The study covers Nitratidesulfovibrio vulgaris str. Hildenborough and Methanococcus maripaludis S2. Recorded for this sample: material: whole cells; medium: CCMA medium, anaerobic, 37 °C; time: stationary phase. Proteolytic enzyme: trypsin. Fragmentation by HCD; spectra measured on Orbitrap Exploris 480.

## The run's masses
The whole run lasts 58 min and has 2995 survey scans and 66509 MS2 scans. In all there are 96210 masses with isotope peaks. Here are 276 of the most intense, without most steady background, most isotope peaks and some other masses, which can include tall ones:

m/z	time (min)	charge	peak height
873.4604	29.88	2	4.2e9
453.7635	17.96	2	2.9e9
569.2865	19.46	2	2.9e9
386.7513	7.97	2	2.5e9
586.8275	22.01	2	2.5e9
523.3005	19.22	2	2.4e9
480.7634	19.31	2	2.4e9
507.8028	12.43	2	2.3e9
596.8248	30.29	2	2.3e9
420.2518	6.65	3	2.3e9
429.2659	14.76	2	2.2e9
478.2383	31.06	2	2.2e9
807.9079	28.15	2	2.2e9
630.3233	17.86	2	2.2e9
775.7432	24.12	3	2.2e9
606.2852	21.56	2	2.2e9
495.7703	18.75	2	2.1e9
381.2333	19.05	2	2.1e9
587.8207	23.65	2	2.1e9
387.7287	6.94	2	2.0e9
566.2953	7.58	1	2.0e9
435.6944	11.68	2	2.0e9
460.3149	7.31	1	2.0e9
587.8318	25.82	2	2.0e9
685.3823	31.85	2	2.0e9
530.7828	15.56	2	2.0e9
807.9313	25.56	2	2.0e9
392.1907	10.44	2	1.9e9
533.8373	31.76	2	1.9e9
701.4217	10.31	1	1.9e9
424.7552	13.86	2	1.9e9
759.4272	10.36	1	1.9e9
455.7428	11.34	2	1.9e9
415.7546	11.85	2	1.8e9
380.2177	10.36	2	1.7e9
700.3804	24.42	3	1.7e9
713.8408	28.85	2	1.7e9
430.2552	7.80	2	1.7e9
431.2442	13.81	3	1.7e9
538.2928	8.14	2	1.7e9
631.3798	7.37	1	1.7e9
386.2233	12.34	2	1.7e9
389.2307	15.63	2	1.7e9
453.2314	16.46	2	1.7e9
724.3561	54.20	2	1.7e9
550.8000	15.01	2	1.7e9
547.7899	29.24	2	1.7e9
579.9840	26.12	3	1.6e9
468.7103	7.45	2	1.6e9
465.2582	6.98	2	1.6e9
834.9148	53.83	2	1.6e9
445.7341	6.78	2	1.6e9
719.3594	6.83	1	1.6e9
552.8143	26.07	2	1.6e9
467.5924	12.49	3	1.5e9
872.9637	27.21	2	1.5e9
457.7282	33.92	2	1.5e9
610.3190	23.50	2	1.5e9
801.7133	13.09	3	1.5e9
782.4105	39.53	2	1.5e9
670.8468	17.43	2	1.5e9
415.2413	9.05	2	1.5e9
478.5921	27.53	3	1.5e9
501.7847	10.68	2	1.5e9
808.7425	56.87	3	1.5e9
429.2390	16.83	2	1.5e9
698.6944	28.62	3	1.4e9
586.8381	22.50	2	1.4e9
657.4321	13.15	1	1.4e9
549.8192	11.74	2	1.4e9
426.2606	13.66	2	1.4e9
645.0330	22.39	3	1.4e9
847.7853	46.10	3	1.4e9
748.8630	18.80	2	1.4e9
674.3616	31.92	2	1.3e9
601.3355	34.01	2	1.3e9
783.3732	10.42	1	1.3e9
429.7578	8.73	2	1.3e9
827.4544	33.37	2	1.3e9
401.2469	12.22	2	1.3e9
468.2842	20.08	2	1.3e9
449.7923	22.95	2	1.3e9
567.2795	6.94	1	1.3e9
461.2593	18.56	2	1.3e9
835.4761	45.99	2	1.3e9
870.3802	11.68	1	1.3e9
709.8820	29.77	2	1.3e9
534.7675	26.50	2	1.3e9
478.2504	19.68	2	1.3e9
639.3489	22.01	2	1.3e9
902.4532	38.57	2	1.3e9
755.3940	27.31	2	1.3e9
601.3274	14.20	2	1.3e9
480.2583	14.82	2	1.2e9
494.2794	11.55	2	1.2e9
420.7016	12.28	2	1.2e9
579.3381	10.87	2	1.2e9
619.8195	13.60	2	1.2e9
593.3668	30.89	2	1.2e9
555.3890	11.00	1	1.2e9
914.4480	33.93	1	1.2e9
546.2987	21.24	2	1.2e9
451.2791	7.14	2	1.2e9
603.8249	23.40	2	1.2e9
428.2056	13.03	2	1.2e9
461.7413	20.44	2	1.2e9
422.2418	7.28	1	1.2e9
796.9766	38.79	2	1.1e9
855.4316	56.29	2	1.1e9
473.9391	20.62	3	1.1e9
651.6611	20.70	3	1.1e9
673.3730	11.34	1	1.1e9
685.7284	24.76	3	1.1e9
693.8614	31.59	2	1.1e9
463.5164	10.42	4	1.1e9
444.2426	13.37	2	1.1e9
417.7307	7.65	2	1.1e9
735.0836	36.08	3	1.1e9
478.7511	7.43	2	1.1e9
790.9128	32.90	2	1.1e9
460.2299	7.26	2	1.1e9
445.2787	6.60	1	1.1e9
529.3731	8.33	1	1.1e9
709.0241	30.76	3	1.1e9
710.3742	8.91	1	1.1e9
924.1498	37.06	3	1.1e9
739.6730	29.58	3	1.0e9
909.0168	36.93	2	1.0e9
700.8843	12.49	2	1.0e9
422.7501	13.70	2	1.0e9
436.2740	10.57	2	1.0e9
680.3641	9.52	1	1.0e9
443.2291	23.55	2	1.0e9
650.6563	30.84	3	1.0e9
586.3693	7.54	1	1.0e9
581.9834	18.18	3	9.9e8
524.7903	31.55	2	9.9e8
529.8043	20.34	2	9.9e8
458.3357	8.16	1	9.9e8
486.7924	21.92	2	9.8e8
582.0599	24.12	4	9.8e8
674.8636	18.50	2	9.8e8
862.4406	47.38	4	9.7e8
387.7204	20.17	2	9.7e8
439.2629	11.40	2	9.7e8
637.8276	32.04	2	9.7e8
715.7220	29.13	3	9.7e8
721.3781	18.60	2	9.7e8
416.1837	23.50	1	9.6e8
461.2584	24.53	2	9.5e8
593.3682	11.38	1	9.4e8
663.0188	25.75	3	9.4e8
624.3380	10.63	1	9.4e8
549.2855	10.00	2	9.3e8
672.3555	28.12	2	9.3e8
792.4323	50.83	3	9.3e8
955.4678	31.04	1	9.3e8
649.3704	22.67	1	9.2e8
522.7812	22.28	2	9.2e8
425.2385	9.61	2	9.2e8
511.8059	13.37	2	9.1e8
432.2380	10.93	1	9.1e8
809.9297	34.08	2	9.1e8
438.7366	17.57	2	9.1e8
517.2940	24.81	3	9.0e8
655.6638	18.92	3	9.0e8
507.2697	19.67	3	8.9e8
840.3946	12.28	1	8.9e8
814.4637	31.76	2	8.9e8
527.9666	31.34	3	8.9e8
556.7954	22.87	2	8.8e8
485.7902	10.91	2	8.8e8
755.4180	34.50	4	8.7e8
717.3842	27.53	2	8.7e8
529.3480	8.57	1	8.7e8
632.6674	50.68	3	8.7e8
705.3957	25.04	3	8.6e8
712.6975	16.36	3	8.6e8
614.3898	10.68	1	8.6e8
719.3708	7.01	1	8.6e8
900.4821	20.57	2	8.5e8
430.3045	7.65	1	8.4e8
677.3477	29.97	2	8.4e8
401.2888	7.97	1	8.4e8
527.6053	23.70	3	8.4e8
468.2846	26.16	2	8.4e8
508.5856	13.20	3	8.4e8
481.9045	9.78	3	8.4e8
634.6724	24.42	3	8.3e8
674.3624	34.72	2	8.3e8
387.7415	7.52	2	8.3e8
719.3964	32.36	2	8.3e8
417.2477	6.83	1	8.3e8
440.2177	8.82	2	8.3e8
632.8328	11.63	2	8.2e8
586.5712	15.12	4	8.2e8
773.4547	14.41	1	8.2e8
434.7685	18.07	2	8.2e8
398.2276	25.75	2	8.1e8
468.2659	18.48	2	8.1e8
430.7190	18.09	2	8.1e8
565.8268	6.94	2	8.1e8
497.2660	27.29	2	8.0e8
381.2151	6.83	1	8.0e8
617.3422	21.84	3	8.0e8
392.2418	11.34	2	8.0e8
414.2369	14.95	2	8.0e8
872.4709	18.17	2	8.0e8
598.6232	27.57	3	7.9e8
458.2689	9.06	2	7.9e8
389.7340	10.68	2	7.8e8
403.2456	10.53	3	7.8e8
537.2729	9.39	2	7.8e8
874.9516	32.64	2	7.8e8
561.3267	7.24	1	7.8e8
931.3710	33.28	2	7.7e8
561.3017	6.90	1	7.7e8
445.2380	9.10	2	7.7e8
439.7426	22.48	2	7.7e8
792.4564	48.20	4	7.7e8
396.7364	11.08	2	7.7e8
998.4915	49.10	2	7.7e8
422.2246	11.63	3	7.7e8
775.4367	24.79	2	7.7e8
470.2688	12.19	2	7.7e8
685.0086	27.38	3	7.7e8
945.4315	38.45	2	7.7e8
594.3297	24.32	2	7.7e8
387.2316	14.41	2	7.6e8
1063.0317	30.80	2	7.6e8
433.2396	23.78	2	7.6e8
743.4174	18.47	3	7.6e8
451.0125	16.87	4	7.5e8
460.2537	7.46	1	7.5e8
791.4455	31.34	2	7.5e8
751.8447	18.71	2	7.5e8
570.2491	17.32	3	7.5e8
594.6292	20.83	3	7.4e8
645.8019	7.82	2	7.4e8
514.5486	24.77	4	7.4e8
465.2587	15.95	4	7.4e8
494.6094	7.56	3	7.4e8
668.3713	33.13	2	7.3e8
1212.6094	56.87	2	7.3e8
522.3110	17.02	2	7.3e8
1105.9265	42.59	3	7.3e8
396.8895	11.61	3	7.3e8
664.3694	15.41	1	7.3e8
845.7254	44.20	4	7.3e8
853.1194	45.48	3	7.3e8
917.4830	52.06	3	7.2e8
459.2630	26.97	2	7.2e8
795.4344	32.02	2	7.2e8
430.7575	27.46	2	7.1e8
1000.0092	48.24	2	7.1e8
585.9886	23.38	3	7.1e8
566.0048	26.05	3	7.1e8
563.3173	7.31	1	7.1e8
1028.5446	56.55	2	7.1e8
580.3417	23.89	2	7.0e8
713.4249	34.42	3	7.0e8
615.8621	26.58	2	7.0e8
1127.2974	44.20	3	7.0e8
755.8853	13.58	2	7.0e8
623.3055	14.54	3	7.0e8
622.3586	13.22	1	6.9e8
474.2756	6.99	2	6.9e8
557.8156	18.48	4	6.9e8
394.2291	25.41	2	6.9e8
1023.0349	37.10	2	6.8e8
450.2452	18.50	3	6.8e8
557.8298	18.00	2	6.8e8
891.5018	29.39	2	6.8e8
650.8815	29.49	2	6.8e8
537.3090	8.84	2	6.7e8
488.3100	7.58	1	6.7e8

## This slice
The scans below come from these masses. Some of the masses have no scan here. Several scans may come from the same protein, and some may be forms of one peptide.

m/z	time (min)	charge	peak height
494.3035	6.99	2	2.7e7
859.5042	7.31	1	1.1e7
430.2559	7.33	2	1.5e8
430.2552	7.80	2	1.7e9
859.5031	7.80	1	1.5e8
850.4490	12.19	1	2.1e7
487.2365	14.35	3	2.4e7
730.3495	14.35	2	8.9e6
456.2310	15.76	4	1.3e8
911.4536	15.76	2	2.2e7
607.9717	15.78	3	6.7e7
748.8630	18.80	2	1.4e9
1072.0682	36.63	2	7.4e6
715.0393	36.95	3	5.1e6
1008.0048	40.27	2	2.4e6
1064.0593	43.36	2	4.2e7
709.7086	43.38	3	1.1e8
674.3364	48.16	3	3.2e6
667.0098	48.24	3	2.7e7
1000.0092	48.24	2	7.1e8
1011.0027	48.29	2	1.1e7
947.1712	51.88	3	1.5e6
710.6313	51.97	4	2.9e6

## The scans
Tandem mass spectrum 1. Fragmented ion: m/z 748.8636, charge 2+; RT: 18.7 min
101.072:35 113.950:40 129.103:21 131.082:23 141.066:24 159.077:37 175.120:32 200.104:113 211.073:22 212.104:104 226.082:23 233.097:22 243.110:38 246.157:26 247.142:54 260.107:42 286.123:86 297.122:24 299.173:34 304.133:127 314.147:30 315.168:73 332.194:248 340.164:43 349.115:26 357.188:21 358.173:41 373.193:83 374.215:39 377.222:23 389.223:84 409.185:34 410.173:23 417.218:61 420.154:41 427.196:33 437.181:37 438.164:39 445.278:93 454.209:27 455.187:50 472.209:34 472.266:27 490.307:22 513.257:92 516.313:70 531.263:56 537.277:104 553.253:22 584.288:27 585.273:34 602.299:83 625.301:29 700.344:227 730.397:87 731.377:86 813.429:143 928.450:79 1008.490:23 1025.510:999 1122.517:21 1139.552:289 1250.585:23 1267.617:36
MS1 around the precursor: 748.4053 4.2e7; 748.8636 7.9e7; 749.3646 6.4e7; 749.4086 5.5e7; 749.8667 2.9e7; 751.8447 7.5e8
Fragment annotation:
* 101.072 = Imm-Q
* 131.082 = a2+
* 141.066 = b2-H2O+
* 159.077 = b2+
* 175.120 = y1+
* 200.104 = AQ internal
* 212.104 = b3-H2O+
* 243.110 = QN internal
* 246.157 = y2+
* 314.147 = AQN internal
* 340.164 = b4-H2O+
* 357.188 = y3-NH3+
* 358.173 = b4+
* 374.215 = y3+
* 454.209 = b5-H2O+
* 455.187 = b5-NH3+
* 513.257 = y8++
* 537.277 = y4+
* 625.301 = y10-H2O++
* 700.344 = y5+
* 813.429 = y6+
* 928.450 = y7+
* 1008.490 = y8-NH3+
* 1025.510 = y8+
* 1122.517 = y9-NH3+
* 1139.552 = y9+
* 1250.585 = y10-NH3+
* 1267.617 = y10+
Peptide call: GTAQNPDIYYQAR (prob. 0.99)
From: Pyruvate:ferredoxin oxidoreductase (poR, Q726T1, Nitratidesulfovibrio vulgaris)

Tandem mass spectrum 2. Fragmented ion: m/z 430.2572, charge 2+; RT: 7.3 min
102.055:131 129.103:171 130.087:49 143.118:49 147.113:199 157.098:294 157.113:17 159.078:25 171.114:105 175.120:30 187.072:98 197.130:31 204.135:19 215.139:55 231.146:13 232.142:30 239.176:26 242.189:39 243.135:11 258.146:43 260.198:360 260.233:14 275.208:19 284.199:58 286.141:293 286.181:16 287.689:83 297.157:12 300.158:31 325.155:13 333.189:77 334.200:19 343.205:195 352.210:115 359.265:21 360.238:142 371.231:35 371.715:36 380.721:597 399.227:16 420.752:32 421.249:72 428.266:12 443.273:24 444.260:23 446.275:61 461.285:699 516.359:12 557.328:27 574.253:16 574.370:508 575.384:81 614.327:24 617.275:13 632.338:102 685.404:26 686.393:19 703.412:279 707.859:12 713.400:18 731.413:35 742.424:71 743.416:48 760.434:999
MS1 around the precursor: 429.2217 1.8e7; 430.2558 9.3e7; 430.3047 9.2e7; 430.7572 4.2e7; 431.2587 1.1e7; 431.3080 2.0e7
Fragment annotation:
* 102.055 = Imm-E
* 129.103 = a2+
* 130.087 = y1-NH3+
* 147.113 = y1+
* 157.098 = b2+
* 159.078 = TG internal
* 187.072 = GE internal
* 197.130 = IT-H2O internal
* 215.139 = IT internal
* 231.146 = y4++
* 243.135 = EI internal
* 258.146 = a3+
* 286.141 = b3+
* 287.689 = y5++
* 300.158 = GEI internal
* 352.210 = y6++
* 360.238 = y3+
* 371.231 = a4+
* 371.715 = y7-H2O++
* 380.721 = y7++
* 399.227 = b4+
* 421.249 = precursor-H2O++
* 428.266 = ITGR internal
* 443.273 = y4-H2O+
* 444.260 = y4-NH3+
* 461.285 = y4+
* 574.370 = y5+
* 685.404 = y6-H2O+
* 703.412 = y6+
* 713.400 = b7+
* 742.424 = y7-H2O+
* 760.434 = y7+
Peptide call: VGEITGRK (prob. 0.99)
From: Pyruvate:ferredoxin oxidoreductase (poR, Q726T1, Nitratidesulfovibrio vulgaris)

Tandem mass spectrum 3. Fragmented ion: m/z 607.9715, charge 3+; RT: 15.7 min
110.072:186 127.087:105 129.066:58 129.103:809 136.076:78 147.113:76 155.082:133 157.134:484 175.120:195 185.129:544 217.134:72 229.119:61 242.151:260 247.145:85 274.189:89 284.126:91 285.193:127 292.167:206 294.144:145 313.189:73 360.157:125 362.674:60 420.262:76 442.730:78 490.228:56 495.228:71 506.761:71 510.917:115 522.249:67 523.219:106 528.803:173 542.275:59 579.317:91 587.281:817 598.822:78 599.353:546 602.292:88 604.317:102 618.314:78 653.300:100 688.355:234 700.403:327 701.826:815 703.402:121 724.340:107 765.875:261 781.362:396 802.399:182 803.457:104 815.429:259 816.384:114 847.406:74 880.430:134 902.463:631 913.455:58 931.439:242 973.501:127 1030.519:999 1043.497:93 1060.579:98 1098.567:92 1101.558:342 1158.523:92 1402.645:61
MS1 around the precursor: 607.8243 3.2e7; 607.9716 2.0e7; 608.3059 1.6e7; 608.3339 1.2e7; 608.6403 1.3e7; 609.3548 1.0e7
Fragment annotation:
* 110.072 = Imm-H
* 136.076 = Imm-Y
* 175.120 = y1+
* 292.167 = b2+
* 294.144 = y5++
* 360.157 = PFD internal
* 362.674 = y6++
* 420.262 = b3+
* 490.228 = y4+
* 510.917 = y13+++
* 522.249 = y9++
* 523.219 = PFDY internal
* 587.281 = y5+
* 602.292 = precursor-NH3+++
* 618.314 = b10++
* 653.300 = y11++
* 701.826 = y12++
* 724.340 = y6+
* 765.875 = y13++
* 781.362 = y7+
* 847.406 = y14++
* 880.430 = y8+
* 1043.497 = y9+
* 1098.567 = b9+
* 1158.523 = y10+
* 1402.645 = y12+
Peptide call: KYKPFDYVGHPEADR (prob. 0.99)
From: Pyruvate:ferredoxin oxidoreductase (poR, Q726T1, Nitratidesulfovibrio vulgaris)

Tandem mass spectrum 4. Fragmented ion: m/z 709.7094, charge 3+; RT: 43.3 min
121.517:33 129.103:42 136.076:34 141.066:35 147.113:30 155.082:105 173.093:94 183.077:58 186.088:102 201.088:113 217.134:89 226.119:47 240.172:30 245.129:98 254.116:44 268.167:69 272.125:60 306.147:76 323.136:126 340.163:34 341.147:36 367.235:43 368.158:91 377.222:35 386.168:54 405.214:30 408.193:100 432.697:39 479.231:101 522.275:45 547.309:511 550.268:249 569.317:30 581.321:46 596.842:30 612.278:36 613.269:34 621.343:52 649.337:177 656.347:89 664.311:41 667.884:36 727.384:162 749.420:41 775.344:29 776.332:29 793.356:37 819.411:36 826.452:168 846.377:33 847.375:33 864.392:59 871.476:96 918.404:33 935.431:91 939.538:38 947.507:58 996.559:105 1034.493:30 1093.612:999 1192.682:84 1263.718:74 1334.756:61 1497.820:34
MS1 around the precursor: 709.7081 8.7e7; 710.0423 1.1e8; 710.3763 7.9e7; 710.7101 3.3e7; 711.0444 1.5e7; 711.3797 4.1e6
Fragment annotation:
* 129.103 = y1-H2O+
* 136.076 = Imm-Y
* 147.113 = y1+
* 155.082 = PG internal
* 173.093 = a2+
* 183.077 = b2-H2O+
* 186.088 = AN internal
* 201.088 = b2+
* 217.134 = PF-CO internal
* 245.129 = PF internal
* 254.116 = b3-H2O+
* 268.167 = AVP internal
* 272.125 = b3+
* 306.147 = YAA internal
* 367.235 = VPGI internal
* 368.158 = b4-H2O+
* 386.168 = b4+
* 405.214 = y7-NH3++
* 408.193 = PFY internal
* 479.231 = PFYA internal
* 547.309 = y10++
* 550.268 = PFYAA internal
* 569.317 = y4+
* 596.842 = y11++
* 612.278 = b6-H2O+
* 613.269 = b6-NH3+
* 649.337 = PFYAAV internal
* 656.347 = y5+
* 667.884 = y13++
* 727.384 = y6+
* 749.420 = y14++
* 775.344 = b7-H2O+
* 776.332 = b7-NH3+
* 793.356 = b7+
* 826.452 = y7+
* 846.377 = b8-H2O+
* 847.375 = b8-H2O+ M+1
* 864.392 = b8+
* 871.476 = y16++
* 918.404 = b9-NH3+
* 935.431 = b9+
* 939.538 = y8+
* 996.559 = y9+
* 1034.493 = b10+
* 1093.612 = y10+
* 1192.682 = y11+
* 1263.718 = y12+
* 1334.756 = y13+
* 1497.820 = y14+
Peptide call: EAANPFYAAVPGIVASYMKK (prob. 0.99)
From: Pyruvate:ferredoxin oxidoreductase (poR, Q726T1, Nitratidesulfovibrio vulgaris)

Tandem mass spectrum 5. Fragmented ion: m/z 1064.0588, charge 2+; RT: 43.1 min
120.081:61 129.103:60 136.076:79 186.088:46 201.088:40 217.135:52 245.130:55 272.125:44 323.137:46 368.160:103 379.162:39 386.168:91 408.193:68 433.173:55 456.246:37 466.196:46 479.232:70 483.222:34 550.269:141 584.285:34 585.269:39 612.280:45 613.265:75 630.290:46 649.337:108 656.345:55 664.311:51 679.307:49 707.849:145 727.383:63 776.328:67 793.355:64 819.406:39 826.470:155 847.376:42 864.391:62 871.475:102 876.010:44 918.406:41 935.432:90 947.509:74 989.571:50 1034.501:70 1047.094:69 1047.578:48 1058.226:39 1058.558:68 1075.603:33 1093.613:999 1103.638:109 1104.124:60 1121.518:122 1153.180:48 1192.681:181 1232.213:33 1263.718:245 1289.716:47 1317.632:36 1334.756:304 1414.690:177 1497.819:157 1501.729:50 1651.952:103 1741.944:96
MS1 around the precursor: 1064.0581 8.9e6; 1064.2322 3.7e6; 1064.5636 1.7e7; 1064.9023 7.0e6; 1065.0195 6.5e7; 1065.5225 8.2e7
The same neutral mass as scan 4, at another charge and at about the same time. Shared peaks include scan 4's y5+, y6+, y10+, y11+, y12+, y13+, y14+ and y16++.
Fragment annotation:
* 120.081 = Imm-F
* 129.103 = y1-H2O+
* 136.076 = Imm-Y
* 186.088 = AN internal
* 201.088 = b2+
* 217.135 = PF-CO internal
* 245.130 = PF internal
* 272.125 = b3+
* 368.160 = b4-H2O+
* 386.168 = b4+
* 408.193 = PFY internal
* 466.196 = b5-NH3+
* 479.232 = PFYA internal
* 483.222 = b5+
* 550.269 = PFYAA internal
* 612.280 = b6-H2O+
* 613.265 = b6-NH3+
* 630.290 = b6+
* 649.337 = PFYAAV internal
* 656.345 = y5+
* 727.383 = y6+
* 776.328 = b7-NH3+
* 793.355 = b7+
* 864.391 = b8+
* 871.475 = y16++
* 918.406 = b9-NH3+
* 935.432 = b9+
* 1034.501 = b10+
* 1075.603 = y10-H2O+
* 1093.613 = y10+
* 1192.681 = y11+
* 1263.718 = y12+
* 1334.756 = y13+
* 1497.819 = y14+
* 1741.944 = y16+
Peptide call: EAANPFYAAVPGIVASYMKK (prob. 0.99)
From: Pyruvate:ferredoxin oxidoreductase (poR, Q726T1, Nitratidesulfovibrio vulgaris)
Likely interfering peptide: GYFFLSPPVPQDFDTAEAK [z=2] - y10+ 1121.518, y12+ 1317.632, y13+ 1414.690, y14+ 1501.729

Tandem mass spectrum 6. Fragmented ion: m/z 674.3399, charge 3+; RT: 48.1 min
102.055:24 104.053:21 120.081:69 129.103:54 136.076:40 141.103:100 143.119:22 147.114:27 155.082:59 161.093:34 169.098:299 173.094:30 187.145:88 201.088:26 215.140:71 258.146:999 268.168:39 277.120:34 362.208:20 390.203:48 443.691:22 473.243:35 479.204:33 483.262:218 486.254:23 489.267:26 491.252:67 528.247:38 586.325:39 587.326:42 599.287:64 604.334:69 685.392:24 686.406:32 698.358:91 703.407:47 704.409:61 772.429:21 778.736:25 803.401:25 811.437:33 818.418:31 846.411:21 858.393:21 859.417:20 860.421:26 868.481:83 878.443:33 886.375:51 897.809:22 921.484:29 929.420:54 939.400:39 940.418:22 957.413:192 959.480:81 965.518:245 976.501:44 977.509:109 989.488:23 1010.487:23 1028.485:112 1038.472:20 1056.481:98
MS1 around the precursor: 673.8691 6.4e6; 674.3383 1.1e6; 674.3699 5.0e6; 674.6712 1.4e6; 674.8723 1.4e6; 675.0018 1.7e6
Fragment annotation: nothing assigned
Peptide call: unassigned

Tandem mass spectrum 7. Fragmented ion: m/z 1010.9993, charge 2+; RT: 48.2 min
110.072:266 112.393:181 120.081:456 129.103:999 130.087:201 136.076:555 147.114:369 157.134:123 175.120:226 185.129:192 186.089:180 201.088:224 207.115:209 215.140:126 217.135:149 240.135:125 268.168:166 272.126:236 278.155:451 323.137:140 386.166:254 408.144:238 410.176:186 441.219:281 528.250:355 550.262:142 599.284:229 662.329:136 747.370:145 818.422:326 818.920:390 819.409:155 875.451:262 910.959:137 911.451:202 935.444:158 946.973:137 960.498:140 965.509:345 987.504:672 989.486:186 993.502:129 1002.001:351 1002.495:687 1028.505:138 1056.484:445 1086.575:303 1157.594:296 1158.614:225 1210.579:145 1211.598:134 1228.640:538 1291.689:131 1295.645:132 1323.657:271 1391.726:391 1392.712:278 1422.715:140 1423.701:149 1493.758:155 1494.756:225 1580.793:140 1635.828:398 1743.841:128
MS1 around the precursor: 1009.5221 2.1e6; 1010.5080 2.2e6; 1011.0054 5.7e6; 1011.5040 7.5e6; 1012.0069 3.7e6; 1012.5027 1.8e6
Fragment annotation: nothing assigned
Peptide call: unidentified

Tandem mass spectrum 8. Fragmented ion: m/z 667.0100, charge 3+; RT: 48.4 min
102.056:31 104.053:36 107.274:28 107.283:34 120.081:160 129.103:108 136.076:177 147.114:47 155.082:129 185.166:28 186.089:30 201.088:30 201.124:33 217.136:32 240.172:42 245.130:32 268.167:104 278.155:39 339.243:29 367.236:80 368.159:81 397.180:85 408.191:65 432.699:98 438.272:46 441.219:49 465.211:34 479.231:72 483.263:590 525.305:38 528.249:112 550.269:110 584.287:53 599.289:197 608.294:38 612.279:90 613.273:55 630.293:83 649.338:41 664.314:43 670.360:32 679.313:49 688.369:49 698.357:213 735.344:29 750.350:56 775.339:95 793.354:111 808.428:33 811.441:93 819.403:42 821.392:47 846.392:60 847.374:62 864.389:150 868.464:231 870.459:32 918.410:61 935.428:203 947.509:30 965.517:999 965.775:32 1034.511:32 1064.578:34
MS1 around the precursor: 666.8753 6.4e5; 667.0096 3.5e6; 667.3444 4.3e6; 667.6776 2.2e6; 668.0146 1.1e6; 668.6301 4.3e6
Compared with scan 5, this peptide measures about 128.09 Da lighter. Recurring here: scan 5's b2+, b6+, b7+, b8+, b9+ and b10+. Shifted by that mass: that scan's y5+ to 528.249 (y4+ here), y6+ to 599.289 (y5+ here), y10+ to 965.517 (y9+ here), y11+ to 1064.578 (y10+ here).
Fragment annotation:
* 102.056 = a1+
* 104.053 = Imm-M
* 120.081 = Imm-F
* 129.103 = y1-H2O+
* 136.076 = Imm-Y
* 147.114 = y1+
* 155.082 = PG internal
* 186.089 = AN internal
* 201.088 = b2+
* 217.136 = PF-CO internal
* 245.130 = PF internal
* 268.167 = AVP internal
* 278.155 = y2+
* 367.236 = VPGI internal
* 368.159 = b4-H2O+
* 408.191 = PFY internal
* 438.272 = PGIVA internal
* 441.219 = y3+
* 465.211 = b5-H2O+
* 479.231 = PFYA internal
* 483.263 = y9++
* 525.305 = PGIVAS internal
* 528.249 = y4+
* 550.269 = PFYAA internal
* 599.289 = y5+
* 612.279 = b6-H2O+
* 613.273 = b6-NH3+
* 630.293 = b6+
* 649.338 = PFYAAV internal
* 698.357 = y6+
* 775.339 = b7-H2O+
* 793.354 = b7+
* 811.441 = y7+
* 846.392 = b8-H2O+
* 847.374 = b8-NH3+
* 864.389 = b8+
* 868.464 = y8+
* 918.410 = b9-NH3+
* 935.428 = b9+
* 947.509 = y9-H2O+
* 965.517 = y9+
* 1034.511 = b10+
* 1064.578 = y10+
Peptide call: EAANPFYAAVPGIVASYMK (prob. 0.99)
From: Pyruvate:ferredoxin oxidoreductase (poR, Q726T1, Nitratidesulfovibrio vulgaris)

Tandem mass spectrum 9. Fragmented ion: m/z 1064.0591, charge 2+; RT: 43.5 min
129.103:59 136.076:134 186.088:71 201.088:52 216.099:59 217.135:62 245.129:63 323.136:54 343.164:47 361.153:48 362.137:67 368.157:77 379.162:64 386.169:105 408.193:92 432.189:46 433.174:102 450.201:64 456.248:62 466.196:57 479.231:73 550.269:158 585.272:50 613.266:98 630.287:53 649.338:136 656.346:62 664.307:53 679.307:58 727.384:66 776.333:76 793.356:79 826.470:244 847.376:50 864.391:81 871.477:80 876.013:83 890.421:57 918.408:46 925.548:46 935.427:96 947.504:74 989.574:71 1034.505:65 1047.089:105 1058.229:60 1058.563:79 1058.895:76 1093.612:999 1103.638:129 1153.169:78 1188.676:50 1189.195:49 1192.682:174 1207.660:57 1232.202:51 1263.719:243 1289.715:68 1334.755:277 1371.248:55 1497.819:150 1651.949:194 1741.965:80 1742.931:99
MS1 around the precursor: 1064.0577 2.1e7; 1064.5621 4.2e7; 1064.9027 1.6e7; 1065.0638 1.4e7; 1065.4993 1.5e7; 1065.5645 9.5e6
Same precursor as scan 5 and at about the same time. Shared peaks include scan 5's y5+, y6+, y10+, y11+, y12+, y13+, y14+ and y16++.
Fragment annotation:
* 129.103 = y1-H2O+
* 136.076 = Imm-Y
* 186.088 = AN internal
* 201.088 = b2+
* 217.135 = PF-CO internal
* 245.129 = PF internal
* 368.157 = b4-H2O+
* 386.169 = b4+
* 408.193 = PFY internal
* 466.196 = b5-NH3+
* 479.231 = PFYA internal
* 550.269 = PFYAA internal
* 613.266 = b6-NH3+
* 630.287 = b6+
* 649.338 = PFYAAV internal
* 656.346 = y5+
* 727.384 = y6+
* 776.333 = b7-NH3+
* 793.356 = b7+
* 864.391 = b8+
* 871.477 = y16++
* 918.408 = b9-NH3+
* 935.427 = b9+
* 1034.505 = b10+
* 1093.612 = y10+
* 1192.682 = y11+
* 1263.719 = y12+
* 1334.755 = y13+
* 1497.819 = y14+
Peptide call: EAANPFYAAVPGIVASYMKK (prob. 0.90)
From: Pyruvate:ferredoxin oxidoreductase (poR, Q726T1, Nitratidesulfovibrio vulgaris)

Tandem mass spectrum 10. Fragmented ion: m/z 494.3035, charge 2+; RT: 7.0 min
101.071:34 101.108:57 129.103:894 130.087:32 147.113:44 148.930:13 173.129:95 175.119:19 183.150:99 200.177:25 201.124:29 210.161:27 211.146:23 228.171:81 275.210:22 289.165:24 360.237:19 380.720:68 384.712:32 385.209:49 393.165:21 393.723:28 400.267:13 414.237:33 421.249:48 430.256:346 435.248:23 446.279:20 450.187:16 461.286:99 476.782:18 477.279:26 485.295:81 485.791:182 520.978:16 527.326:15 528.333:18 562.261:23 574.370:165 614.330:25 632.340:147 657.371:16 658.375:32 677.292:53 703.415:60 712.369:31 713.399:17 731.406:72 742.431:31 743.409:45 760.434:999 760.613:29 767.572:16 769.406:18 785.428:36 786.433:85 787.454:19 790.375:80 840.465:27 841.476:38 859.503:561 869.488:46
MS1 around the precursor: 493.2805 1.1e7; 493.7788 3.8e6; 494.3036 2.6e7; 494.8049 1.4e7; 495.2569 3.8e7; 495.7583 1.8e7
Compared with scan 2, this peptide measures about 128.09 Da heavier. Shared peaks include scan 2's y1+, y3+, y4+, y5+, y6+, y7+ and y7++. Moved by the same mass: that scan's b3+ to 414.237 (b4+ here), b4+ to 527.326 (b5+ here).
Fragment annotation:
* 101.108 = a1+
* 129.103 = y1-H2O+
* 130.087 = y1-NH3+
* 147.113 = y1+
* 200.177 = a2+
* 210.161 = b2-H2O+
* 211.146 = b2-NH3+
* 228.171 = b2+
* 360.237 = y3+
* 380.720 = y7++
* 414.237 = b4+
* 421.249 = b8++
* 430.256 = y8++
* 461.286 = y4+
* 485.295 = precursor-H2O++
* 485.791 = precursor-NH3++
* 527.326 = b5+
* 574.370 = y5+
* 703.415 = y6+
* 742.431 = y7-H2O+
* 743.409 = y7-NH3+
* 760.434 = y7+
* 859.503 = y8+
Peptide call: KVGEITGRK (prob. 0.99)
From: Pyruvate:ferredoxin oxidoreductase (poR, Q726T1, Nitratidesulfovibrio vulgaris)

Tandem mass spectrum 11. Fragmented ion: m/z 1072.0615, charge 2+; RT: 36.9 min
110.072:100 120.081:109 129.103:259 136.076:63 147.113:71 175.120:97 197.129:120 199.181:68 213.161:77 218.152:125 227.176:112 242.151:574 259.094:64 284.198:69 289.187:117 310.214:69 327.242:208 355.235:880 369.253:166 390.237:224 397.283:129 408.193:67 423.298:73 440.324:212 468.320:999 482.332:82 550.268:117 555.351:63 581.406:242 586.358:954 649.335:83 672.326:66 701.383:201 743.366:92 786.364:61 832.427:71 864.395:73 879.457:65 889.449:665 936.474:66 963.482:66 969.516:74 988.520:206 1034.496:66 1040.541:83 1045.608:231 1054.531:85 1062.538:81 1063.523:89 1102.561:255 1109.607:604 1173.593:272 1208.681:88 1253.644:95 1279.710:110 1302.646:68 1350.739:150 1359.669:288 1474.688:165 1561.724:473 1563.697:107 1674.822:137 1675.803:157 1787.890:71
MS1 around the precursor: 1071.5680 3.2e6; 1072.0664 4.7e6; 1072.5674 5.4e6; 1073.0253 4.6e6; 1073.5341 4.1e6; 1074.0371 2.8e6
Fragment annotation:
* 129.103 = y1-H2O+
* 147.113 = y1+
* 197.129 = PV internal
* 199.181 = IL-CO internal
* 213.161 = VI internal
* 218.152 = y2+
* 227.176 = IL internal
* 242.151 = b3+
* 284.198 = AVI internal
* 289.187 = y3+
* 327.242 = a4+
* 355.235 = b4+
* 390.237 = y4+
* 397.283 = AVIL internal
* 440.324 = a5+
* 468.320 = b5+
* 581.406 = b6+
* 586.358 = y6+
* 701.383 = y7+
* 832.427 = y8+
* 889.449 = y9+
* 969.516 = b10+
* 988.520 = y10+
* 1102.561 = y11+
* 1173.593 = y12+
* 1302.646 = y13+
* 1359.669 = y14+
* 1474.688 = y15+
* 1561.724 = y16+
* 1674.822 = y17+
* 1787.890 = y18+
Peptide call: AAVILISDGEANVGMDPVTAAK as its M+1 isotope (prob. 0.90)
From: OmpA family protein (DVU_1422, Q72C62, Nitratidesulfovibrio vulgaris)

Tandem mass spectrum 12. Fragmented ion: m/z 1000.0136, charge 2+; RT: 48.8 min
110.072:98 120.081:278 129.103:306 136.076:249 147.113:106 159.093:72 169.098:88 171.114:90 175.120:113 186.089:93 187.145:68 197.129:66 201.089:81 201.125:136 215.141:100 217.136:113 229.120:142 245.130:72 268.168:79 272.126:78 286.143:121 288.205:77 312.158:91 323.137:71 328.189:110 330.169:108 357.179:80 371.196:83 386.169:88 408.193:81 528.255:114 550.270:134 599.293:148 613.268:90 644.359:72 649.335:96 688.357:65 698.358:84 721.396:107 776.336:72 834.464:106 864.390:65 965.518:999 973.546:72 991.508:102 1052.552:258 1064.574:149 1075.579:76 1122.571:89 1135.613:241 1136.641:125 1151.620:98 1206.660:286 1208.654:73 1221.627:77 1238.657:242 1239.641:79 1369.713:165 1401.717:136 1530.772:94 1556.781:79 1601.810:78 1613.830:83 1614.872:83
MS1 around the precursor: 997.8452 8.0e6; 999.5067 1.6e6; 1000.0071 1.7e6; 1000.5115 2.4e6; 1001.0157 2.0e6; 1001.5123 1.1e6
The same neutral mass as scan 8, in a different charge state and at about the same time. The peaks in common include scan 8's b2+, b8+, y1+, y4+, y5+, y6+, y9+ and y10+.
Fragment annotation:
* 120.081 = Imm-F
* 129.103 = y1-H2O+
* 136.076 = Imm-Y
* 147.113 = y1+
* 171.114 = AV internal
* 186.089 = AN internal
* 197.129 = VP internal
* 201.089 = b2+
* 217.136 = PF-CO internal
* 245.130 = PF internal
* 268.168 = AVP internal
* 272.126 = b3+
* 386.169 = b4+
* 408.193 = PFY internal
* 528.255 = y4+
* 550.270 = PFYAA internal
* 599.293 = y5+
* 613.268 = b6-NH3+
* 649.335 = PFYAAV internal
* 698.358 = y6+
* 776.336 = b7-NH3+
* 864.390 = b8+
* 965.518 = y9+
* 991.508 = precursor-NH3++
* 1064.574 = y10+
* 1135.613 = y11+
* 1206.660 = y12+
* 1369.713 = y13+
* 1613.830 = y15+
Peptide call: EAANPFYAAVPGIVASYMK (prob. 0.99)
From: Pyruvate:ferredoxin oxidoreductase (poR, Q726T1, Nitratidesulfovibrio vulgaris)

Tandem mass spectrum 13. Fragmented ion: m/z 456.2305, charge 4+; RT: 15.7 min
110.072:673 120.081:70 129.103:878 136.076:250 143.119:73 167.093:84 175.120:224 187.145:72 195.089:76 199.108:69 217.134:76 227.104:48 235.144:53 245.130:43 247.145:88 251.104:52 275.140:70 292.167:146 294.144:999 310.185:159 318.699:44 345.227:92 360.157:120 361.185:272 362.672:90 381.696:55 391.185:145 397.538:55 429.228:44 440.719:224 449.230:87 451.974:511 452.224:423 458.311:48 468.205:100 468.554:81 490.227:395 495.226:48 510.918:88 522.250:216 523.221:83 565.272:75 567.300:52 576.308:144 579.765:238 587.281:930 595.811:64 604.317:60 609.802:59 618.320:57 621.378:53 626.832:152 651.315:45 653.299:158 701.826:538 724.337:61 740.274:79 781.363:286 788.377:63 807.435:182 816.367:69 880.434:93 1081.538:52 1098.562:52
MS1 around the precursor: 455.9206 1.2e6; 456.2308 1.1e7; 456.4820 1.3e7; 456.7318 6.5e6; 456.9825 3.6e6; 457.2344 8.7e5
Same neutral mass as scan 3, in a different charge state and at about the same time. The peaks in common include scan 3's y6+, y6++, y7+, y8+, y9++, y11++, y12++ and y13+++.
Fragment annotation:
* 110.072 = Imm-H
* 120.081 = Imm-F
* 136.076 = Imm-Y
* 167.093 = GH-CO internal
* 175.120 = y1+
* 195.089 = GH internal
* 199.108 = PE-CO internal
* 217.134 = PF-CO internal
* 227.104 = PE internal
* 245.130 = PF internal
* 275.140 = b2-NH3+
* 292.167 = b2+
* 294.144 = y5++
* 360.157 = PFD internal
* 361.185 = y3+
* 362.672 = y6++
* 381.696 = b6-NH3++
* 391.185 = y7++
* 440.719 = y8++
* 451.974 = precursor-NH3++++
* 452.224 = precursor-NH3++++ M+1
* 490.227 = y4+
* 510.918 = y13+++
* 522.250 = y9++
* 523.221 = PFDY internal
* 565.272 = y14+++
* 579.765 = y10++
* 587.281 = y5+
* 609.802 = b10-NH3++
* 618.320 = b10++
* 653.299 = y11++
* 701.826 = y12++
* 724.337 = y6+
* 781.363 = y7+
* 880.434 = y8+
* 1081.538 = b9-NH3+
* 1098.562 = b9+
Peptide call: KYKPFDYVGHPEADR (prob. 0.99)
From: Pyruvate:ferredoxin oxidoreductase (poR, Q726T1, Nitratidesulfovibrio vulgaris)
Likely interfering peptide: LTTDKGEYIAVR [z=3] - y3+ 345.227, y4+ 458.311, y5+ 621.378, y7+ 807.435

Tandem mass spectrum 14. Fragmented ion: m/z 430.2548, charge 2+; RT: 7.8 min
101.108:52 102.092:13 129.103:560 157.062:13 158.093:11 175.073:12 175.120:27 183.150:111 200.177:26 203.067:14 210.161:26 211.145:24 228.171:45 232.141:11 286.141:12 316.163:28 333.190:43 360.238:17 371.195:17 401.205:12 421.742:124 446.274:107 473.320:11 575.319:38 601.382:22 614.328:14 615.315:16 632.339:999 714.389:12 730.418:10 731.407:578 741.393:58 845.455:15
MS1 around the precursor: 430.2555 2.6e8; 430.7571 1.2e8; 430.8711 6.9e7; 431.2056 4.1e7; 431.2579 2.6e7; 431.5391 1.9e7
Relative to scan 10, this peptide measures about 128.10 Da lighter. The peaks in common include that scan's b2+. Shifted by that mass: scan 10's y3+ to 232.141 (y2+ here), y4+ to 333.190 (y3+ here), y5+ to 446.274 (y4+ here), y6+ to 575.319 (y5+ here), y7+ to 632.339 (y6+ here).
Fragment annotation:
* 101.108 = a1+
* 158.093 = y1-NH3+
* 175.120 = y1+
* 200.177 = a2+
* 210.161 = b2-H2O+
* 211.145 = b2-NH3+
* 228.171 = b2+
* 232.141 = y2+
* 286.141 = VGE internal
* 316.163 = y3-NH3+
* 333.190 = y3+
* 401.205 = GEIT internal
* 421.742 = precursor-NH3++
* 446.274 = y4+
* 575.319 = y5+
* 614.328 = y6-H2O+
* 615.315 = y6-NH3+
* 632.339 = y6+
* 731.407 = y7+
Peptide call: KVGEITGR (prob. 0.99)
From: Pyruvate:ferredoxin oxidoreductase (poR, Q726T1, Nitratidesulfovibrio vulgaris)
Likely interfering peptide: SDDQDEGAIGKR [z=3] - b2+ 203.067, y3+ 360.238, y4+ 473.320, y6+ 601.382, y8+ 845.455

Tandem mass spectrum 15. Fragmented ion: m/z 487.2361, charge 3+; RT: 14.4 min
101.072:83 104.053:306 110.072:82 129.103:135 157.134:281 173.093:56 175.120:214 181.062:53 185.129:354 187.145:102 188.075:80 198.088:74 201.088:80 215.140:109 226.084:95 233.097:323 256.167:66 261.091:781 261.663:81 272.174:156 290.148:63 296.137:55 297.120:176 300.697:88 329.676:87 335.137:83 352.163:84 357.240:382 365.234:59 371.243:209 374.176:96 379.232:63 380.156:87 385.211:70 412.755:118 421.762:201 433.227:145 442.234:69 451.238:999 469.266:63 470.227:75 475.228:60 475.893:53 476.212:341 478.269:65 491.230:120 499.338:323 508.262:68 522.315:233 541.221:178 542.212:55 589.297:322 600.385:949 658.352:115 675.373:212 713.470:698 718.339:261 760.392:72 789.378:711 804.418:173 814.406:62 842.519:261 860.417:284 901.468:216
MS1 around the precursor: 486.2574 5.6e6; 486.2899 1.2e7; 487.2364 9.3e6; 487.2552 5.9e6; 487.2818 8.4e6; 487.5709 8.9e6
Fragment annotation:
* 101.072 = a1+
* 104.053 = Imm-M
* 110.072 = Imm-H
* 175.120 = y1+
* 226.084 = b2-NH3+
* 261.663 = y4++
* 296.137 = b3-H2O+
* 297.120 = b3-NH3+
* 329.676 = y5-NH3++
* 380.156 = PEH(ox) internal
* 442.234 = y7-H2O++
* 451.238 = y7++
* 508.262 = y8++
* 522.315 = y4+
* 541.221 = b5-H2O+
* 542.212 = b5-NH3+
* 658.352 = y5-NH3+
* 675.373 = y5+
* 804.418 = y6+
* 901.468 = y7+
Peptide call: QNAMNPEH(ox)PHIR (prob. 0.90)
From: Pyruvate:ferredoxin oxidoreductase (poR, Q726T1, Nitratidesulfovibrio vulgaris)

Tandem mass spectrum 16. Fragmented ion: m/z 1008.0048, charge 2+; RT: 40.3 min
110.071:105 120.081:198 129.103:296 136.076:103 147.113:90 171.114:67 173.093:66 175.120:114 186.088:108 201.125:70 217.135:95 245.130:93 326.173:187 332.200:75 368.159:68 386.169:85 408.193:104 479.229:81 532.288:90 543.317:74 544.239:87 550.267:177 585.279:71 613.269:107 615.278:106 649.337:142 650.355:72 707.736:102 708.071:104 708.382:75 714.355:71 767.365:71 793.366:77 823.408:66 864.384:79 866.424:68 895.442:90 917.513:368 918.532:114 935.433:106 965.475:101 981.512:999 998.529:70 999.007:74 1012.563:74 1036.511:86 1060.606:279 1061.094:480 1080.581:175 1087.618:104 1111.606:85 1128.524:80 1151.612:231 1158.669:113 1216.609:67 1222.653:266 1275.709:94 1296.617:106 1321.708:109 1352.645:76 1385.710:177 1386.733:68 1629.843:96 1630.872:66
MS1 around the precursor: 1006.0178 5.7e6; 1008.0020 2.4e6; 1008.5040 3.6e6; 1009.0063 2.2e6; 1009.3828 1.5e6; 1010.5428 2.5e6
Relative to scan 12, the neutral mass is about 15.98 Da heavier. Shared peaks include scan 12's b4+, b8+ and y1+. Shifted by that mass: scan 12's y4+ to 544.239, y5+ to 615.278, y6+ to 714.355, y9+ to 981.512, y10+ to 1080.581.
Fragment annotation:
* 120.081 = Imm-F
* 129.103 = y1-H2O+
* 136.076 = Imm-Y
* 147.113 = y1+
* 173.093 = a2+
* 368.159 = b4-H2O+
* 386.169 = b4+
* 408.193 = PFY internal
* 479.229 = PFYA internal
* 532.288 = y10-NH3++
* 544.239 = y4+
* 550.267 = PFYAA internal
* 613.269 = b6-NH3+
* 615.278 = y5+
* 649.337 = PFYAAV internal
* 650.355 = y6-CH4SO+
* 714.355 = y6+
* 793.366 = b7+
* 864.384 = b8+
* 917.513 = y9-CH4SO+
* 935.433 = b9+
* 981.512 = y9+
* 999.007 = precursor-H2O++
* 1080.581 = y10+
* 1087.618 = y11-CH4SO+
* 1151.612 = y11+
* 1222.653 = y12+
* 1385.710 = y13+
* 1629.843 = y15+
Peptide call: EAANPFYAAVPGIVASYM(ox)K (prob. 0.99)
From: Pyruvate:ferredoxin oxidoreductase (poR, Q726T1, Nitratidesulfovibrio vulgaris)

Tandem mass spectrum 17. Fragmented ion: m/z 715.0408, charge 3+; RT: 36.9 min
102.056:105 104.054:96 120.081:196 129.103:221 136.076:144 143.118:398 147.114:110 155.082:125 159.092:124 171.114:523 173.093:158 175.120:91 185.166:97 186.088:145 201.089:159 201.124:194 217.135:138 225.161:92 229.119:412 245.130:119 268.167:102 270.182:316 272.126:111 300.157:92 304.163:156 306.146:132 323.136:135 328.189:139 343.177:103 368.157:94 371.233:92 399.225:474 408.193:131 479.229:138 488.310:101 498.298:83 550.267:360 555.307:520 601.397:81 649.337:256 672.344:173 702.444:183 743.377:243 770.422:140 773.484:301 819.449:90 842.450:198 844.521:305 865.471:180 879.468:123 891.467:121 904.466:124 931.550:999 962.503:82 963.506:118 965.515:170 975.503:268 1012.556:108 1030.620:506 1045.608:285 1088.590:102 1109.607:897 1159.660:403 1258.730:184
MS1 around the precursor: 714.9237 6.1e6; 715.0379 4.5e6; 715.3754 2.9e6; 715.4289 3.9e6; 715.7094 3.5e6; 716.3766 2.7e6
Against scan 4, the neutral mass is about 15.99 Da heavier. Shared peaks include scan 4's b2+, b3+ and y1+. Moved by the same mass: scan 4's y5+ to 672.344, y6+ to 743.377, y7+ to 842.450, y9+ to 1012.556, y10+ to 1109.607.
Fragment annotation:
* 102.056 = a1+
* 104.054 = Imm-M
* 120.081 = Imm-F
* 129.103 = y1-H2O+
* 136.076 = Imm-Y
* 147.114 = y1+
* 173.093 = a2+
* 201.089 = b2+
* 268.167 = AVP internal
* 272.126 = b3+
* 306.146 = YAA internal
* 368.157 = b4-H2O+
* 371.233 = IVAS internal
* 408.193 = PFY internal
* 479.229 = PFYA internal
* 550.267 = PFYAA internal
* 555.307 = y10++
* 649.337 = PFYAAV internal
* 672.344 = y5+
* 743.377 = y6+
* 842.450 = y7+
* 879.468 = y16++
* 963.506 = y18-NH3++
* 1012.556 = y9+
* 1045.608 = y10-CH4SO+
* 1109.607 = y10+
Peptide call: EAANPFYAAVPGIVASYM(ox)KK (prob. 0.90)
From: Pyruvate:ferredoxin oxidoreductase (poR, Q726T1, Nitratidesulfovibrio vulgaris)
Likely interfering peptide: AVVEVSAATLDLLK [z=2] - b2+ 171.114, b3+ 270.182, b4+ 399.225, y4+ 488.310, b5+ 498.298, y5+ 601.397, y6+ 702.444, y7+ 773.484, y8+ 844.521, y9+ 931.550, y10+ 1030.620, y11+ 1159.660, y12+ 1258.730

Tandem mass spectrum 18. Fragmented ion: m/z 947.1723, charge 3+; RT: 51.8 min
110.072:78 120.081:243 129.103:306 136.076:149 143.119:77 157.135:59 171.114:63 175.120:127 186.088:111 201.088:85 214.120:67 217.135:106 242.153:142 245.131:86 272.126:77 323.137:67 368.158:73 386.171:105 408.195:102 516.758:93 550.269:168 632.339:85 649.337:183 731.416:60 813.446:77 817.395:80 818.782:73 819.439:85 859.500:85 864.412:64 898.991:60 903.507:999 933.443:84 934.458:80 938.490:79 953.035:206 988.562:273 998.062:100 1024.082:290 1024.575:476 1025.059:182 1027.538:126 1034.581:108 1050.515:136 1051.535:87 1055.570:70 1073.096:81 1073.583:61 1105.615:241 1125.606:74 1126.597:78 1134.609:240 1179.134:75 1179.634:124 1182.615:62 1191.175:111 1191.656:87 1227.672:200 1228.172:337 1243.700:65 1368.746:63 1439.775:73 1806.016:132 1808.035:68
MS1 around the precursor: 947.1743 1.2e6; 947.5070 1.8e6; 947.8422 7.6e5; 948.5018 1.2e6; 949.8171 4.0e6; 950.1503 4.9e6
Relative to scan 4, the neutral mass is about 712.39 Da heavier. Recurring here: scan 4's b2+, b3+ and b4+. Shifted by that mass, divided by the ion's charge: scan 4's y1+ to 859.500 (y8+ here), y5+ to 1368.746 (y12+ here), y6+ to 1439.775 (y13+ here), y10+ to 1806.016 (y17+ here), y10++ to 903.507 (y17++ here).
Fragment annotation:
* 120.081 = Imm-F
* 136.076 = Imm-Y
* 143.119 = AV-CO internal
* 171.114 = AV internal
* 175.120 = y1+
* 186.088 = AN internal
* 201.088 = b2+
* 217.135 = PF-CO internal
* 242.153 = AAV internal
* 245.131 = PF internal
* 272.126 = b3+
* 368.158 = b4-H2O+
* 386.171 = b4+
* 408.195 = PFY internal
* 550.269 = PFYAA internal
* 632.339 = y6+
* 649.337 = PFYAAV internal
* 731.416 = y7+
* 859.500 = y8+
* 903.507 = y17++
* 953.035 = y18++
* 988.562 = y19++
* 1024.082 = y20++
* 1024.575 = y20++ M+1
* 1105.615 = y21++
* 1179.134 = y22++
* 1179.634 = y22++ M+1
* 1227.672 = y23++
* 1228.172 = y23++ M+1
* 1368.746 = y12+
* 1439.775 = y13+
* 1806.016 = y17+
Peptide call: EAANPFYAAVPGIVASYMKKVGEITGR (prob. 0.99)
From: Pyruvate:ferredoxin oxidoreductase (poR, Q726T1, Nitratidesulfovibrio vulgaris)

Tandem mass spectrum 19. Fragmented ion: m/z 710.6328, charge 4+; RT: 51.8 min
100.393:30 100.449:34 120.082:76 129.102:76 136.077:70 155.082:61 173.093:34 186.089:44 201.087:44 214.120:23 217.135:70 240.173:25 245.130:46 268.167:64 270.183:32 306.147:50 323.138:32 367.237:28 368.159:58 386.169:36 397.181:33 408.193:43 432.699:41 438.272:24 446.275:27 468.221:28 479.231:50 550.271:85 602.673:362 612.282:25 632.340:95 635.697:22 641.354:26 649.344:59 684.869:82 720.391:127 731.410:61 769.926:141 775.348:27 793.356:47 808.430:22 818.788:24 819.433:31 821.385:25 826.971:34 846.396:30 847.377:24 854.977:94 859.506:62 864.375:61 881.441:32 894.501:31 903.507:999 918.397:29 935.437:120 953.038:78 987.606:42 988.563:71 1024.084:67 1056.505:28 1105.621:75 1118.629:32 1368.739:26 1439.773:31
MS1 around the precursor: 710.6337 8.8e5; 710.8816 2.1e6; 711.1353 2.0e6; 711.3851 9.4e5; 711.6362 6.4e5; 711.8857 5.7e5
Same neutral mass as scan 18, in a different charge state and at about the same time. Recurring here: scan 18's y8+, y12+, y13+, y17++, y18++, y19++, y20++ and y21++.
Fragment annotation:
* 120.082 = Imm-F
* 136.077 = Imm-Y
* 155.082 = PG internal
* 173.093 = a2+
* 186.089 = AN internal
* 201.087 = b2+
* 217.135 = PF-CO internal
* 245.130 = PF internal
* 268.167 = AVP internal
* 270.183 = GIV internal
* 306.147 = YAA internal
* 367.237 = VPGI internal
* 368.159 = b4-H2O+
* 386.169 = b4+
* 408.193 = PFY internal
* 438.272 = PGIVA internal
* 446.275 = y4+
* 479.231 = PFYA internal
* 550.271 = PFYAA internal
* 602.673 = y17+++
* 612.282 = b6-H2O+
* 632.340 = y6+
* 635.697 = y18+++
* 641.354 = y11++
* 684.869 = y12++
* 720.391 = y13++
* 731.410 = y7+
* 769.926 = y14++
* 775.348 = b7-H2O+
* 793.356 = b7+
* 818.788 = y23+++
* 846.396 = b8-H2O+
* 847.377 = b8-NH3+
* 854.977 = y16++
* 859.506 = y8+
* 894.501 = y17-H2O++
* 903.507 = y17++
* 918.397 = b9-NH3+
* 935.437 = b9+
* 953.038 = y18++
* 987.606 = y9+
* 988.563 = y19++
* 1024.084 = y20++
* 1105.621 = y21++
* 1118.629 = y10+
* 1368.739 = y12+
* 1439.773 = y13+
Peptide call: EAANPFYAAVPGIVASYMKKVGEITGR (prob. 0.99)
From: Pyruvate:ferredoxin oxidoreductase (poR, Q726T1, Nitratidesulfovibrio vulgaris)

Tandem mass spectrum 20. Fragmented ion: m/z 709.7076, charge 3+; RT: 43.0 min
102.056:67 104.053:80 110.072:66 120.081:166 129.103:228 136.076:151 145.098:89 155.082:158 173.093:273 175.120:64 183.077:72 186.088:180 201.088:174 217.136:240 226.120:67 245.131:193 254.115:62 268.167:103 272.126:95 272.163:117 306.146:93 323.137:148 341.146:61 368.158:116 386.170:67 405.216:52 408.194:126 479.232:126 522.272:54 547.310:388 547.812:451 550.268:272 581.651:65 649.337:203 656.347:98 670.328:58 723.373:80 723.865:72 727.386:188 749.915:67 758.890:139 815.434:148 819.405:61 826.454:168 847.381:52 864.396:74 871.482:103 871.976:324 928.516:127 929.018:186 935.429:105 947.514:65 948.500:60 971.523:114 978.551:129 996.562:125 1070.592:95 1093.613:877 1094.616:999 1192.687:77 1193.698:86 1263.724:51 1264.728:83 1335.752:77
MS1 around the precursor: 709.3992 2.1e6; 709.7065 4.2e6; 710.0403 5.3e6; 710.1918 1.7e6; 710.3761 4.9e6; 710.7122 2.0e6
The same neutral mass as scan 5, at another charge and at about the same time. Recurring here: that scan's b8+, b9+, y5+, y6+, y10+, y11+, y12+ and y16++.
Fragment annotation:
* 102.056 = a1+
* 104.053 = Imm-M
* 120.081 = Imm-F
* 129.103 = y1-H2O+
* 136.076 = Imm-Y
* 173.093 = a2+
* 183.077 = b2-H2O+
* 201.088 = b2+
* 254.115 = b3-H2O+
* 268.167 = AVP internal
* 272.126 = b3+
* 306.146 = YAA internal
* 368.158 = b4-H2O+
* 386.170 = b4+
* 405.216 = y7-NH3++
* 408.194 = PFY internal
* 479.232 = PFYA internal
* 547.310 = y10++
* 547.812 = y10++ M+1
* 550.268 = PFYAA internal
* 649.337 = PFYAAV internal
* 656.347 = y5+
* 727.386 = y6+
* 826.454 = y7+
* 864.396 = b8+
* 871.482 = y16++
* 935.429 = b9+
* 978.551 = y9-H2O+
* 996.562 = y9+
* 1093.613 = y10+
* 1094.616 = y10+ M+1
* 1192.687 = y11+
* 1193.698 = y11+ M+1
* 1263.724 = y12+
Peptide call: EAANPFYAAVPGIVASYMKK (prob. 0.99)
From: Pyruvate:ferredoxin oxidoreductase (poR, Q726T1, Nitratidesulfovibrio vulgaris)

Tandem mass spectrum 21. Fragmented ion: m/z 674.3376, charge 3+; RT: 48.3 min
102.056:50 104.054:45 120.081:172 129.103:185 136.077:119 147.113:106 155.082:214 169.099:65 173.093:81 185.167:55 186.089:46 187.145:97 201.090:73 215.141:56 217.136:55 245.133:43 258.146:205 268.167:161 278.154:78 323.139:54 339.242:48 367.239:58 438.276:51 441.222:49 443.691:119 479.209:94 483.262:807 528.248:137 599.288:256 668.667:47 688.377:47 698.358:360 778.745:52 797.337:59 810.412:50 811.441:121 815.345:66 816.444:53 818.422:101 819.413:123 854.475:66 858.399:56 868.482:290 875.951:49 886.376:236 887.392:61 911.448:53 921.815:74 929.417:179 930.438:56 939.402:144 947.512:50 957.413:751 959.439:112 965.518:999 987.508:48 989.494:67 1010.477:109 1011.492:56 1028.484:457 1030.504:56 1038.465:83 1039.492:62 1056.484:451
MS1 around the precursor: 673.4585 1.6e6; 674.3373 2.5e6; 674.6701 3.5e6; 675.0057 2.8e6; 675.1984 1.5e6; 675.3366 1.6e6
Fragment annotation: nothing assigned
Peptide call: unassigned

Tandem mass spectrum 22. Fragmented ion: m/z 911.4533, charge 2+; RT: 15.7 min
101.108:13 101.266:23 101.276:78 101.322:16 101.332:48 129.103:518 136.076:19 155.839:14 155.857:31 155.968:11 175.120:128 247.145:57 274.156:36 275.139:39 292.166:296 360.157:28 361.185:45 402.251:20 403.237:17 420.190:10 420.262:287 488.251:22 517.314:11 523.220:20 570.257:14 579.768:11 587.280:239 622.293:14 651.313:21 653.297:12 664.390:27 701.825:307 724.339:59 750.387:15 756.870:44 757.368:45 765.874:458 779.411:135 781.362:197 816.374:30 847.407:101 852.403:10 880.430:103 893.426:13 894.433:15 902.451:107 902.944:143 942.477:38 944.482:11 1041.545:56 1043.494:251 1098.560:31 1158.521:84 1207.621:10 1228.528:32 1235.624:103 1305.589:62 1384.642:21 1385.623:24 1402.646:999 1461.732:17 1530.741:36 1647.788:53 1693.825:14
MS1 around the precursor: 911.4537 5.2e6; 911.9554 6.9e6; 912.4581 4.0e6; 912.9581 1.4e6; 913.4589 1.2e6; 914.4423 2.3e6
The same neutral mass as scan 3, at another charge and at about the same time. The peaks in common include scan 3's y8+, y9+, y10+, y11++, y12+, y12++, y13++ and y14++.
Fragment annotation:
* 101.108 = a1+
* 136.076 = Imm-Y
* 175.120 = y1+
* 274.156 = b2-H2O+
* 275.139 = b2-NH3+
* 292.166 = b2+
* 360.157 = PFD internal
* 361.185 = y3+
* 402.251 = b3-H2O+
* 403.237 = b3-NH3+
* 420.262 = b3+
* 488.251 = KPFD internal
* 517.314 = b4+
* 523.220 = PFDY internal
* 570.257 = y5-NH3+
* 579.768 = y10++
* 587.280 = y5+
* 622.293 = PFDYV internal
* 653.297 = y11++
* 664.390 = b5+
* 701.825 = y12++
* 724.339 = y6+
* 756.870 = y13-H2O++
* 757.368 = y13-NH3++
* 765.874 = y13++
* 779.411 = b6+
* 781.362 = y7+
* 847.407 = y14++
* 880.430 = y8+
* 902.451 = precursor-H2O++
* 902.944 = precursor-NH3++
* 942.477 = b7+
* 1041.545 = b8+
* 1043.494 = y9+
* 1098.560 = b9+
* 1158.521 = y10+
* 1235.624 = b10+
* 1305.589 = y11+
* 1384.642 = y12-H2O+
* 1385.623 = y12-NH3+
* 1402.646 = y12+
* 1461.732 = b12+
* 1530.741 = y13+
* 1647.788 = b14+
Peptide call: KYKPFDYVGHPEADR (prob. 0.99)
From: Pyruvate:ferredoxin oxidoreductase (poR, Q726T1, Nitratidesulfovibrio vulgaris)

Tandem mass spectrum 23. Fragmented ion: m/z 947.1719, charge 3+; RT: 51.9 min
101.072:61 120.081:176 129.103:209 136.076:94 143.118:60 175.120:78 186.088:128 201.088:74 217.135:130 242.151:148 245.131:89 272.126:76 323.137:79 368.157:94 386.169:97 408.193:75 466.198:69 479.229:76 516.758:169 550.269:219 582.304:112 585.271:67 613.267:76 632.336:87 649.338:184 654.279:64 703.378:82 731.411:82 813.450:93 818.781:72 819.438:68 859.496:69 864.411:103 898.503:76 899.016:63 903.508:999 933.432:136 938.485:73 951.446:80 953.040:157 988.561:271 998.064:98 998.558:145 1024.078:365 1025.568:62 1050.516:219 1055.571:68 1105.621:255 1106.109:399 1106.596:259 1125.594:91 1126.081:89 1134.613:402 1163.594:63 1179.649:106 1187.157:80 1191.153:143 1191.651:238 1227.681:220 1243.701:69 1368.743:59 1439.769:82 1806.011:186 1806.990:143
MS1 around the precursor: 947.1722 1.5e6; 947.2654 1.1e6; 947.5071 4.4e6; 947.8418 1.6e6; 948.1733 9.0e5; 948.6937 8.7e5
The same precursor as scan 18 and at about the same time. Shared peaks include that scan's y13+, y17+, y17++, y18++, y19++, y20++, y21++ and y23++.
Fragment annotation:
* 120.081 = Imm-F
* 136.076 = Imm-Y
* 175.120 = y1+
* 186.088 = AN internal
* 201.088 = b2+
* 217.135 = PF-CO internal
* 242.151 = AAV internal
* 245.131 = PF internal
* 272.126 = b3+
* 368.157 = b4-H2O+
* 386.169 = b4+
* 408.193 = PFY internal
* 466.198 = b5-NH3+
* 479.229 = PFYA internal
* 550.269 = PFYAA internal
* 613.267 = b6-NH3+
* 632.336 = y6+
* 649.338 = PFYAAV internal
* 731.411 = y7+
* 859.496 = y8+
* 903.508 = y17++
* 953.040 = y18++
* 988.561 = y19++
* 1024.078 = y20++
* 1105.621 = y21++
* 1227.681 = y23++
* 1368.743 = y12+
* 1439.769 = y13+
* 1806.011 = y17+
Peptide call: EAANPFYAAVPGIVASYMKKVGEITGR (prob. 0.99)
From: Pyruvate:ferredoxin oxidoreductase (poR, Q726T1, Nitratidesulfovibrio vulgaris)

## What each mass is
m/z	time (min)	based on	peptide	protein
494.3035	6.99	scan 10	KVGEITGRK	poR
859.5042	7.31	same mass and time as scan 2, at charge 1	VGEITGRK	poR
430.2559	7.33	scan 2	VGEITGRK	poR
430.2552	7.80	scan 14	KVGEITGR	poR
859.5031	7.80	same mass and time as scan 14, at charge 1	KVGEITGR	poR
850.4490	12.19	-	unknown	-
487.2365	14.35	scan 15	QNAMNPEH(ox)PHIR	poR
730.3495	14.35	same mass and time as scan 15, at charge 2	QNAMNPEH(ox)PHIR	poR
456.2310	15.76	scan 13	KYKPFDYVGHPEADR	poR
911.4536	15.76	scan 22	KYKPFDYVGHPEADR	poR
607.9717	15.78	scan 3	KYKPFDYVGHPEADR	poR
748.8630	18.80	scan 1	GTAQNPDIYYQAR	poR
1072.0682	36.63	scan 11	AAVILISDGEANVGMDPVTAAK as its M+1 isotope	OmpA family protein (Q72C62)
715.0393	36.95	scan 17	EAANPFYAAVPGIVASYM(ox)KK	poR
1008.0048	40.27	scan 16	EAANPFYAAVPGIVASYM(ox)K	poR
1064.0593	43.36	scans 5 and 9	EAANPFYAAVPGIVASYMKK	poR
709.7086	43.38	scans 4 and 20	EAANPFYAAVPGIVASYMKK	poR
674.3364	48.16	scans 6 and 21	unknown	-
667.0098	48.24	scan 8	EAANPFYAAVPGIVASYMK	poR
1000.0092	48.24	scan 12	EAANPFYAAVPGIVASYMK	poR
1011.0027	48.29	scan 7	unknown	-
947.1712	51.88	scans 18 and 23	EAANPFYAAVPGIVASYMKKVGEITGR	poR
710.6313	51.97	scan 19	EAANPFYAAVPGIVASYMKKVGEITGR	poR

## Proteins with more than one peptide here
- Scans 1, 2, 3, 4, 5, 8, 9, 10, 12, 13, 14, 15, 16, 17, 18, 19, 20, 22 and 23: 9 peptides of Pyruvate:ferredoxin oxidoreductase (poR, Q726T1, Nitratidesulfovibrio vulgaris). These scans cover residues 205-271 of its 1215 residues.